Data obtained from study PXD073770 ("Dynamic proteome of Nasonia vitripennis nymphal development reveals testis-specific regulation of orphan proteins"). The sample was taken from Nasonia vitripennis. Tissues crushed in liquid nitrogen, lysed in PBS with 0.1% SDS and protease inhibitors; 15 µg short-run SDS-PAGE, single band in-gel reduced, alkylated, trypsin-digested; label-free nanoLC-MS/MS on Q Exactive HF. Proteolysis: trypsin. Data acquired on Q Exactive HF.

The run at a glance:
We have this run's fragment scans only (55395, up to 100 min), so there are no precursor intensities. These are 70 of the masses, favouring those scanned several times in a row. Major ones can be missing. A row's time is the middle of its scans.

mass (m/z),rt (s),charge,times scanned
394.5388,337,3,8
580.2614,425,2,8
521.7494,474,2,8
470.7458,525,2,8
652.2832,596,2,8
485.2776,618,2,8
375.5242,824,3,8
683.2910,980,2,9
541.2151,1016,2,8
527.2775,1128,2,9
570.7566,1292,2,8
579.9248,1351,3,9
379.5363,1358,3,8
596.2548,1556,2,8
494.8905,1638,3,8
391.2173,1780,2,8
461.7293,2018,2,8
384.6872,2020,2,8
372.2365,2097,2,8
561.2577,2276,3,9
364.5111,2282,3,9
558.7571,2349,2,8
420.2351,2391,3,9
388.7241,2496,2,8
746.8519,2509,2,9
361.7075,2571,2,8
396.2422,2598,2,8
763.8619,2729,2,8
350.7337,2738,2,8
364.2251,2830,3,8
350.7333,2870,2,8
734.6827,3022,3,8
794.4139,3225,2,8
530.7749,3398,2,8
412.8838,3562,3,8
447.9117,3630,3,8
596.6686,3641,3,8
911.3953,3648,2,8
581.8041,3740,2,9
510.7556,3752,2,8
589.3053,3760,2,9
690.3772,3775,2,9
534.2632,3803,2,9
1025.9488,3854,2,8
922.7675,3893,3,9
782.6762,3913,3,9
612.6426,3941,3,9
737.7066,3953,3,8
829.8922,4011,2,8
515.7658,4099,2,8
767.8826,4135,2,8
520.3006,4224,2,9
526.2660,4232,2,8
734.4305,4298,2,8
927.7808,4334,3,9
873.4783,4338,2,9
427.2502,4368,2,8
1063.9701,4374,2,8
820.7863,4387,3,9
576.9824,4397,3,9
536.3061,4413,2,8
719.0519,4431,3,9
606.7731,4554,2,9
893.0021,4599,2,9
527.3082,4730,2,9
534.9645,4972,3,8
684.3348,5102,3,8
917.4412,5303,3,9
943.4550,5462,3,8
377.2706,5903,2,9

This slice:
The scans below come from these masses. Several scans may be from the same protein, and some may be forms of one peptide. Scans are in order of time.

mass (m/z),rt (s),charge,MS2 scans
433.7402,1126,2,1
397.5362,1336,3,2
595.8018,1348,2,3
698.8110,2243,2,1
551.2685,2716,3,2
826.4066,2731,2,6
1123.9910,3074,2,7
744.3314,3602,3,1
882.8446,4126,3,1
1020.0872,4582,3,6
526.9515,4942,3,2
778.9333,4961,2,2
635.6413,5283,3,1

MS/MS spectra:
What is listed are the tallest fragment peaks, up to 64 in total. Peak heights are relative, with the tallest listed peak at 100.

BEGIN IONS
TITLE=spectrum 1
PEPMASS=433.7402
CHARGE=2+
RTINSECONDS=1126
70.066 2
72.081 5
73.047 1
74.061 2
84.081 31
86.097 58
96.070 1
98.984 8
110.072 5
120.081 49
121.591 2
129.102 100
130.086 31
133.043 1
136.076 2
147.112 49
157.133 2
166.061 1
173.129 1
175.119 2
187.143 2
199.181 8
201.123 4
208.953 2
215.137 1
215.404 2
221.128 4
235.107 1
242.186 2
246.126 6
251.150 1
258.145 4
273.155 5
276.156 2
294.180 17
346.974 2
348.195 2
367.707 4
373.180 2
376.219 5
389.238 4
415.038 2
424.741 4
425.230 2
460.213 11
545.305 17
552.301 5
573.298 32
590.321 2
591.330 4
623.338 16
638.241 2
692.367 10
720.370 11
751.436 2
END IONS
Possible identities: {"SRESIFK": 0.98}
Assignments: y1 147.11, y2 294.18, y5 623.34, b3 373.18, b4 460.21, b5 573.30, b6 720.37, y1-H2O 129.10, y1-NH3 130.09, a5 545.31, a6 692.37, precursor-NH3²⁺ 425.23, int SI-CO 173.13, int SI 201.12, immonium K-NH3 84.08, immonium L/I 86.10, immonium F 120.08

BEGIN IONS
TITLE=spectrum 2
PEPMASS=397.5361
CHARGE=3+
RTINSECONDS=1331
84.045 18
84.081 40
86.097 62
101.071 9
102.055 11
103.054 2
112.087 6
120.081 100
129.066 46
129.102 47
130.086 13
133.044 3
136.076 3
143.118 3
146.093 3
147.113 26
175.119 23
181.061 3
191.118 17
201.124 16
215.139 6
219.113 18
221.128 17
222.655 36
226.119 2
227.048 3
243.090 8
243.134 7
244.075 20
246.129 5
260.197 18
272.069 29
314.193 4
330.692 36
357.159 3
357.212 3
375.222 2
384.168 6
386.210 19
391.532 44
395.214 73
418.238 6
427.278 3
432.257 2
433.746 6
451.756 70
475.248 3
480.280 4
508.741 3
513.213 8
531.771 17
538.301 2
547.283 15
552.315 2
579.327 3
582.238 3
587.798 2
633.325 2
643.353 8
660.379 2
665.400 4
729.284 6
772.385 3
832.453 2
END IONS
Possible identities: {"QC(+57.02)IESEIRR": 0.99}
Assignments: y1 175.12, y3²⁺ 222.66, y5 660.38, y5²⁺ 330.69, y6²⁺ 395.21, y7²⁺ 451.76, y8²⁺ 531.77, b8²⁺ 508.74, y2-NH3 314.19, y3-NH3 427.28, y5-NH3 643.35, y6-H2O²⁺ 386.21, b2-NH3 272.07, b3-H2O 384.17, b4-H2O 513.21, b6-H2O 729.28, a1 101.07, precursor-H2O³⁺ 391.53, int IE-CO 215.14, int IE 243.13, immonium E-H2O 84.05, immonium L/I 86.10, immonium E 102.06, immonium R-NH3 112.09, immonium C(cam) 133.04

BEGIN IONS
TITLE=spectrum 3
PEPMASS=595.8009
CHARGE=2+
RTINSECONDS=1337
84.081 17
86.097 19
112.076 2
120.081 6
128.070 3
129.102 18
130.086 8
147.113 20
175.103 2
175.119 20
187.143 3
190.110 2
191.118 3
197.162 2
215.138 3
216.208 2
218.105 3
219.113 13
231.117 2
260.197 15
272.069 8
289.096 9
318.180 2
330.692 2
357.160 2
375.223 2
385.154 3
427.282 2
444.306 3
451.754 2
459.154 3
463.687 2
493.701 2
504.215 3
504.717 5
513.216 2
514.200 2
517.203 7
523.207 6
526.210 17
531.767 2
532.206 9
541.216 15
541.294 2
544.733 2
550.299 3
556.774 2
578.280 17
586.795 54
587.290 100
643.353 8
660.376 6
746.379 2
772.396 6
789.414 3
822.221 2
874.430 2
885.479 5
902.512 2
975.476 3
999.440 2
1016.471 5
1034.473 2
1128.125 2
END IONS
Same neutral mass as scan 2, in a different charge state and at about the same time. Shared peaks include that scan's y1, y5, y5²⁺, y7²⁺ and y8²⁺.
Possible identities: {"QC(+57.02)IESEIRR": 0.99}
Assignments: y1 175.12, y3 444.31, y5 660.38, y5²⁺ 330.69, y6 789.41, y7 902.51, y7²⁺ 451.75, y8²⁺ 531.77, b2 289.10, b8 1016.47, y3-NH3 427.28, y5-NH3 643.35, y6-NH3 772.40, y7-NH3 885.48, b2-NH3 272.07, b3-NH3 385.15, b4-H2O 513.22, b4-NH3 514.20, b8-NH3 999.44, precursor-H2O²⁺ 586.80, precursor-NH3²⁺ 587.29, immonium L/I 86.10

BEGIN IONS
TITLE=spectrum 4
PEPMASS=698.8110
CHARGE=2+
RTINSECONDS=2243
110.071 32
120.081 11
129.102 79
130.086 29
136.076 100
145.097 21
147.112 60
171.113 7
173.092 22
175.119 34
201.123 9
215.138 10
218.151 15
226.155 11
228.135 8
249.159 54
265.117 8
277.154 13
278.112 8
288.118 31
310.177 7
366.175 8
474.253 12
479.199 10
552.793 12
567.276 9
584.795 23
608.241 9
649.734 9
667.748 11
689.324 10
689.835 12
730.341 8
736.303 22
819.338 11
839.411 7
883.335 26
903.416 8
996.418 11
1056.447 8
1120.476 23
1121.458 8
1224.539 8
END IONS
Possible identities: {"TADLLM(+15.99)QESGC(+57.02)R": 0.99}
Assignments: y1 175.12, y4 479.20, y5 608.24, y6 736.30, y7 883.34, y8 996.42, y10 1224.54, b2 173.09, b3 288.12, y7-CH4SO 819.34, a2 145.10

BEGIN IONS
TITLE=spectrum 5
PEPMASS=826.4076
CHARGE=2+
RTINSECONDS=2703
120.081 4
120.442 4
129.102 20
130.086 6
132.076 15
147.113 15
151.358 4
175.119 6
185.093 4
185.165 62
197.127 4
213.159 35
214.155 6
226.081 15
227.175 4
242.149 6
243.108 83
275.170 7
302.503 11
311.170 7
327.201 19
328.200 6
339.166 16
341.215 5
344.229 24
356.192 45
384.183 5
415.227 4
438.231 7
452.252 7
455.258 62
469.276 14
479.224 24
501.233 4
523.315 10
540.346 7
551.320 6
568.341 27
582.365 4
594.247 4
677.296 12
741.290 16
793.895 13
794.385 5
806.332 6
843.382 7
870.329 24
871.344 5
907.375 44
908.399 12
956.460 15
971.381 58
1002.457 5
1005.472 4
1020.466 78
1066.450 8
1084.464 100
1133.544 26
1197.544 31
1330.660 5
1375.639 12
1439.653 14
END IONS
Possible identities: {"VINQILTEM(+15.99)DGM(+15.99)GAK": 0.99}
Assignments: y1 147.11, y3 275.17, y5 479.22, y6 594.25, y7 741.29, y8 870.33, y9 971.38, y10 1084.46, y11 1197.54, y13 1439.65, b2 213.16, b3 327.20, b4 455.26, b5 568.34, y1-H2O 129.10, y1-NH3 130.09, y5-CH4SO 415.23, y8-CH4SO 806.33, y9-CH4SO 907.38, y10-CH4SO 1020.47, y10-H2O 1066.45, y11-CH4SO 1133.54, y13-CH4SO 1375.64, b4-NH3 438.23, b5-NH3 551.32, a2 185.17, a5 540.35, int QI-CO 214.16, int IL 227.18, int QI 242.15, int NQ 243.11, int INQ 356.19, int INQI 469.28

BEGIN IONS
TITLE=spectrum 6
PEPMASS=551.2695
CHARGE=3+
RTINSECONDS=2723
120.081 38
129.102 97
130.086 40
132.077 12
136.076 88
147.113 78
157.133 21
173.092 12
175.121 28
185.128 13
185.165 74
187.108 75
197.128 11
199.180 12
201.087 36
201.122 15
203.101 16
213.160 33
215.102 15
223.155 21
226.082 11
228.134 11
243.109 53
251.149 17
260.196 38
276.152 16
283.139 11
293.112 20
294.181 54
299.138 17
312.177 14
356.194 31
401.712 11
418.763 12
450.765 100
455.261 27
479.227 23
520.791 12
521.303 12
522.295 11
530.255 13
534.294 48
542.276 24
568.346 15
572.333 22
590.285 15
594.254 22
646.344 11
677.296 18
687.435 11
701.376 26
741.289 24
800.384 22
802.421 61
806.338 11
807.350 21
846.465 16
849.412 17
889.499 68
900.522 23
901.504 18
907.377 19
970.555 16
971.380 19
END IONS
Same neutral mass as scan 5, in a different charge state and at about the same time. Recurring here: that scan's b2, b4, b5, y1, y5, y6, y7 and y9.
Possible identities: {"VINQILTEM(+15.99)DGM(+15.99)GAK": 0.90}
Assignments: y1 147.11, y5 479.23, y6 594.25, y7 741.29, y9 971.38, b2 213.16, b4 455.26, b5 568.35, y1-H2O 129.10, y1-NH3 130.09, y2-NH3 201.12, y6-CH4SO 530.26, y7-CH4SO 677.30, y8-CH4SO 806.34, y9-CH4SO 907.38, a2 185.17, int INQ 356.19

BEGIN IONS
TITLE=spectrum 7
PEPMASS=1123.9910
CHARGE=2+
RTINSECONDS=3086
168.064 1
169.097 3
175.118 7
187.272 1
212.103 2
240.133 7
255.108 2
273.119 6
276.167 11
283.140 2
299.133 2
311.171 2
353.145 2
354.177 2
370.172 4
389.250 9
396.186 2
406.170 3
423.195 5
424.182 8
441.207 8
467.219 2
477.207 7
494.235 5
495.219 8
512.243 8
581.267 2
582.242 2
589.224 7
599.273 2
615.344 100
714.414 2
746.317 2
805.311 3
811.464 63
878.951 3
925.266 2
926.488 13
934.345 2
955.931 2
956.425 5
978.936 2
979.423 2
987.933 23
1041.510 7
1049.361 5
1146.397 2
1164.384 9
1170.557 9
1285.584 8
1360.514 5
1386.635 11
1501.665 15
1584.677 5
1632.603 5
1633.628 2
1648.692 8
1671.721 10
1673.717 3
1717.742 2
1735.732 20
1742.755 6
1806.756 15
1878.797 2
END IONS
Possible identities: {"ASNPAASM(+15.99)DTDEDDPVPEITR": 0.99}
Assignments: y1 175.12, y2 276.17, y3 389.25, y5 615.34, y6 714.41, y7 811.46, y8 926.49, y9 1041.51, y10 1170.56, y11 1285.58, y12 1386.64, y13 1501.67, y14 1648.69, y15 1735.73, y16 1806.76, y18²⁺ 987.93, b3 273.12, b4 370.17, b5 441.21, b6 512.24, b7 599.27, b8 746.32, b16 1632.60, y15-CH4SO 1671.72, y15-H2O 1717.74, y16-CH4SO 1742.76, y18-CH4SO²⁺ 955.93, y18-H2O²⁺ 978.94, y18-NH3²⁺ 979.42, b3-H2O 255.11, b4-NH3 353.15, b5-H2O 423.20, b5-NH3 424.18, b6-H2O 494.24, b6-NH3 495.22, b7-H2O 581.27, b7-NH3 582.24, int PA 169.10, int NP 212.10, int PAA 240.13, int NPA 283.14, int SNP 299.13, int NPAA 354.18, int PAASM(+15.99)D 589.22, y18-CH4SO²⁺+i 956.43

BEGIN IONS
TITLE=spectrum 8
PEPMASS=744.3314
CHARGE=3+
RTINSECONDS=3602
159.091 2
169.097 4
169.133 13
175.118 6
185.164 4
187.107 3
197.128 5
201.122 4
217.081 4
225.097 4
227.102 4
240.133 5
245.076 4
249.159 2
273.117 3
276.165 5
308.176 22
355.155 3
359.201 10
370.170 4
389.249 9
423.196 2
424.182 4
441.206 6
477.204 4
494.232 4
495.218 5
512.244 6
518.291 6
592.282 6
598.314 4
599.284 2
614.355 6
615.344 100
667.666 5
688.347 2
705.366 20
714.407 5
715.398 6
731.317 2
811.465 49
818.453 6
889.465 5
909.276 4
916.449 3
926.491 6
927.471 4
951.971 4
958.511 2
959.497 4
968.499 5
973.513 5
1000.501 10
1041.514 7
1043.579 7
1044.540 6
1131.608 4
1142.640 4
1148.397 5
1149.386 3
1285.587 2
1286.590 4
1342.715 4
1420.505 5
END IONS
Relative to scan 7, the neutral mass is about 16.00 Da lighter. The peaks in common include scan 7's y2, y3, y5, y6, y7, y8, y9 and y11.
Possible identities: {"ASNPAASMDTDEDDPVPEITR": 0.99}
Assignments: y1 175.12, y2 276.17, y3 389.25, y4 518.29, y5 615.34, y5²⁺ 308.18, y6 714.41, y7 811.47, y8 926.49, y9 1041.51, y11 1285.59, b3 273.12, b4 370.17, b5 441.21, b6 512.24, b7 599.28, b14 1420.51, y5-NH3 598.31, b5-H2O 423.20, b5-NH3 424.18, b6-H2O 494.23, b6-NH3 495.22, int PA 169.10, int PV-CO 169.13, int PV 197.13, int DT 217.08, int PE 227.10, int PAA 240.13, int DE 245.08

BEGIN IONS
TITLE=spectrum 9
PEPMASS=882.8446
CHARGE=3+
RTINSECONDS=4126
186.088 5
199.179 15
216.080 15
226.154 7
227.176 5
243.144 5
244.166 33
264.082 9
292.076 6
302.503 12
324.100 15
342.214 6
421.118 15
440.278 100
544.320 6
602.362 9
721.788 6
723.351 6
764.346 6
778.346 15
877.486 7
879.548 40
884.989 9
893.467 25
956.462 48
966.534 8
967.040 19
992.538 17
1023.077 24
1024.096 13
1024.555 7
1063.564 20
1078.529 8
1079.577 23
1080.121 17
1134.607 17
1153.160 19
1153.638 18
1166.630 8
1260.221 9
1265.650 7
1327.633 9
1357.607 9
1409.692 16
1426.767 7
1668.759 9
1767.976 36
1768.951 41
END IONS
Possible identities: {"KNVFIIGATNRPDIIDPAILRPGR": 0.90}
Assignments: y8 879.55, y8²⁺ 440.28, y18²⁺ 966.53, y19²⁺ 1023.08, y21²⁺ 1153.16, b2 243.14, b3 342.21, b5 602.36, b13 1426.77, b16 1767.98, y18²⁺+i 967.04

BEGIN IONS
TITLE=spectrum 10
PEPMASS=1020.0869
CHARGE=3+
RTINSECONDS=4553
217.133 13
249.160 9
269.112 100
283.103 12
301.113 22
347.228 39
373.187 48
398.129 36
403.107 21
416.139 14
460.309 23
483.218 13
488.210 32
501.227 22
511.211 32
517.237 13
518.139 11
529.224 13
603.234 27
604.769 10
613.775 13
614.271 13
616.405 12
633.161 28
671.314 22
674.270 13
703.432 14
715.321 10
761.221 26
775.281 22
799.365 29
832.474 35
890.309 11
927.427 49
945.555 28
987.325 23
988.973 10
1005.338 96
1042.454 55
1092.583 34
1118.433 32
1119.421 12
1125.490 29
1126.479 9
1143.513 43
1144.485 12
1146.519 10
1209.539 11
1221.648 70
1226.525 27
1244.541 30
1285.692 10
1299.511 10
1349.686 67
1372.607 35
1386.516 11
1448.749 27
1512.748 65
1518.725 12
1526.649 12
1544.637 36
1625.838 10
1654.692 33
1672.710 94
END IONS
Possible identities: {"FPQSGPGGAQDTTQGDQPFQDDGDDDLYS": 0.90}
Assignments: y2 269.11, y12 1386.52, b3 373.19, b5 517.24, b7 671.31, b9 799.37, b10 927.43, b11 1042.45, b12 1143.51, b13 1244.54, b14 1372.61, b16 1544.64, b17 1672.71, b12-H2O 1125.49, b12-NH3 1126.48, b13-H2O 1226.53, b16-H2O 1526.65, b17-H2O 1654.69, a2 217.13, int DDGD 403.11, int DQPF 488.21, int PFQDD 603.23
Probable co-eluting peptide: EGNDLYQEM(+15.99)IESGVISLK (2+, m/z 1020.99): b3 301.11, y3 347.23, b4 416.14, y4 460.31, b5 529.22, y7 703.43, y8 832.47, y9 945.56, y12 1349.69, y13 1512.75, y14 1625.84

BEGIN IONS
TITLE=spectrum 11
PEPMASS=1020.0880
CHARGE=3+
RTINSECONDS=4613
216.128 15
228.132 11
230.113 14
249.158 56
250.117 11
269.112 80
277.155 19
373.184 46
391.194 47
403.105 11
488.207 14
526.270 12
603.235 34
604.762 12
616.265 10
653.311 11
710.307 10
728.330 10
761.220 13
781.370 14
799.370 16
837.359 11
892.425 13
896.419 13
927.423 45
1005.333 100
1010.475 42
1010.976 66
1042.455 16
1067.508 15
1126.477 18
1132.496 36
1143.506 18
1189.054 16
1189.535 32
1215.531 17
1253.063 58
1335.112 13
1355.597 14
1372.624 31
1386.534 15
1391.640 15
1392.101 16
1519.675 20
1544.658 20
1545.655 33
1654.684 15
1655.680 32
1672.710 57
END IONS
Same precursor as scan 10. Shared peaks include that scan's b10, b11, b12, b14, b16, b17, y2 and y12.
Possible identities: {"FPQSGPGGAQDTTQGDQPFQDDGDDDLYS": 0.90}
Assignments: y2 269.11, y12 1386.53, b3 373.18, b8 728.33, b9 799.37, b10 927.42, b11 1042.46, b12 1143.51, b14 1372.62, b16 1544.66, b17 1672.71, b7-H2O 653.31, b9-H2O 781.37, b12-NH3 1126.48, b14-NH3 1355.60, b17-H2O 1654.68, b17-NH3 1655.68, int DDGD 403.11, int PFQDD 603.24, b16+i 1545.66

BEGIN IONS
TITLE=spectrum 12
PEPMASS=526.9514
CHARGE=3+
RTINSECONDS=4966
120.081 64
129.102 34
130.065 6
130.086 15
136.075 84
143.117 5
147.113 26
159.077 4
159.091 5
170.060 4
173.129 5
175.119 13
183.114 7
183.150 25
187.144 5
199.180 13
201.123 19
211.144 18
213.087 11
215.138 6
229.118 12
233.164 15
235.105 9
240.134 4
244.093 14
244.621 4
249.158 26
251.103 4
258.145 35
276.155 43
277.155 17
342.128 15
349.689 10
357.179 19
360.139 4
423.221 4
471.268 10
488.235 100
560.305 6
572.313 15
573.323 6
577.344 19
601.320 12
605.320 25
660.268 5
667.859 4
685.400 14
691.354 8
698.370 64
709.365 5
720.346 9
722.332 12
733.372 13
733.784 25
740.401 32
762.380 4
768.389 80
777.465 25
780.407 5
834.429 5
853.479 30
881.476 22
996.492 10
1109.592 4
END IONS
Possible identities: no confident match

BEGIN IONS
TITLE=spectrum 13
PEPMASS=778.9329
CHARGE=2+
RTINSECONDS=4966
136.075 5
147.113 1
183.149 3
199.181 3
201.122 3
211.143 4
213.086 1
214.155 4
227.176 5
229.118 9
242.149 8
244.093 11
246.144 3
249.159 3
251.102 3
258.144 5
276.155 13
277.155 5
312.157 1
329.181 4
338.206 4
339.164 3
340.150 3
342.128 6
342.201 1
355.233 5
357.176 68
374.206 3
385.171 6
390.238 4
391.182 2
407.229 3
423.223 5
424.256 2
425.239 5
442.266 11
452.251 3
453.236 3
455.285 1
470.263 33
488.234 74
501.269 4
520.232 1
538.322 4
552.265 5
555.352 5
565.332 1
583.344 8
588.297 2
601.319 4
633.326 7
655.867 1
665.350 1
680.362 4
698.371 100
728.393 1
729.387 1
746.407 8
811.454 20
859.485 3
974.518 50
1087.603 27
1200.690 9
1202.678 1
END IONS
Possible identities: {"LDQLIYIPLPDEK": 0.99}
Assignments: y1 147.11, y2 276.16, y3 391.18, y4 488.23, y5 601.32, y6 698.37, y7 811.45, y8 974.52, y9 1087.60, y10 1200.69, b2 229.12, b3 357.18, b4 470.26, b5 583.34, b6 746.41, b7 859.49, y2-H2O 258.14, y6-H2O 680.36, y11-H2O²⁺ 655.87, b3-H2O 339.16, b3-NH3 340.15, b4-H2O 452.25, b4-NH3 453.24, b5-H2O 565.33, b6-H2O 728.39, b6-NH3 729.39, a2 201.12, a3 329.18, a4 442.27, a5 555.35, int IP-CO 183.15, int LI-CO 199.18, int IP 211.14, int PD 213.09, int QL-CO 214.16, int LI 227.18, int QL 242.15, int DQ 244.09, int IY-CO 249.16, int IY 277.16, int PDE 342.13, int QLI 355.23, int YIP 374.21, int LIY 390.24, int PLPD 423.22, int PLPDE 552.27, immonium Y 136.08

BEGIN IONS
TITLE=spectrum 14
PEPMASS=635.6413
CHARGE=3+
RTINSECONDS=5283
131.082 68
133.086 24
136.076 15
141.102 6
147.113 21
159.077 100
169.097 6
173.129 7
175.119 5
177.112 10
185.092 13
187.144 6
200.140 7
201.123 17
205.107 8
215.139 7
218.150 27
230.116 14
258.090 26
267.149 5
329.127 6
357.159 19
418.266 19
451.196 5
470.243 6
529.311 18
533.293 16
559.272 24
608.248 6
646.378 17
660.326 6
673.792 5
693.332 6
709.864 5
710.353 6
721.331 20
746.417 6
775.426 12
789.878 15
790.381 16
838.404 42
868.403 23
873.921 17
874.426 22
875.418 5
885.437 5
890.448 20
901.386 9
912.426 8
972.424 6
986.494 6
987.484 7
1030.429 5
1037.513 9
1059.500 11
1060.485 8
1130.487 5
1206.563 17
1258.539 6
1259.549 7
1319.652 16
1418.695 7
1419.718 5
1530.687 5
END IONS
Possible identities: {"SAAPC(+57.02)VLFFDELDSIAK plus a sodium ion in place of a proton (+21.982 Da), site not determined": 0.90}
Assignments: y1 147.11, y2 218.15, y4 418.27, y5 533.29, y5²⁺ 267.15, y6 646.38, y7 775.43, y8 912.43, y9 1059.50, y10 1206.56, y11 1319.65, y11²⁺ 660.33, y12²⁺ 709.86, y13²⁺ 789.88, y14²⁺ 838.40, y14³⁺ 559.27, y15²⁺ 873.92, b2 159.08, b3 230.12, b10 1130.49, b11 1259.55, y2-H2O 200.14, y2-NH3 201.12, a2 131.08, int AP-CO 141.10, int AP 169.10, int PC(+57.02) 258.09, int APC(+57.02) 329.13, int PC(+57.02)V 357.16, int PC(+57.02)VL 470.24, y13²⁺+i 790.38, y15²⁺+i 874.43

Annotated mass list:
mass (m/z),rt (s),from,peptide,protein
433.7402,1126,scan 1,SRESIFK,vesicle-fusing ATPase (A0A7M7G6V3)
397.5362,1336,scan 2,QC(+57.02)IESEIRR,vesicle-fusing ATPase (A0A7M7G6V3)
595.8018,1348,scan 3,QC(+57.02)IESEIRR,vesicle-fusing ATPase (A0A7M7G6V3)
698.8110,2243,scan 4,TADLLM(+15.99)QESGC(+57.02)R,CTLH domain-containing protein (A0A7M7Q1A2)
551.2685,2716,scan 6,VINQILTEM(+15.99)DGM(+15.99)GAK,vesicle-fusing ATPase (A0A7M7G6V3)
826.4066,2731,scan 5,VINQILTEM(+15.99)DGM(+15.99)GAK,vesicle-fusing ATPase (A0A7M7G6V3)
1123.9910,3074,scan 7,ASNPAASM(+15.99)DTDEDDPVPEITR,vesicle-fusing ATPase (A0A7M7G6V3)
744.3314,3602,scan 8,ASNPAASMDTDEDDPVPEITR,vesicle-fusing ATPase (A0A7M7G6V3)
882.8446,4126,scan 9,KNVFIIGATNRPDIIDPAILRPGR,vesicle-fusing ATPase (A0A7M7G6V3)
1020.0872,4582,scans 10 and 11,FPQSGPGGAQDTTQGDQPFQDDGDDDLYS,vesicle-fusing ATPase (A0A7M7G6V3)
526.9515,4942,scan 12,unassigned,-
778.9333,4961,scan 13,LDQLIYIPLPDEK,vesicle-fusing ATPase (A0A7M7G6V3)
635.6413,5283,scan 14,"SAAPC(+57.02)VLFFDELDSIAK, carrying a sodium ion in place of a proton (+21.982 Da) at an undetermined site",vesicle-fusing ATPase (A0A7M7G6V3)

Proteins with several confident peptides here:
- Scans 1, 2, 3, 5, 6, 7, 8, 9, 10, 11, 13 and 14: 8 peptides of vesicle-fusing ATPase (A0A7M7G6V3). These scans cover residues 566-582, 598-656, 699-707, 712-732 and 773-801 of its 801 residues.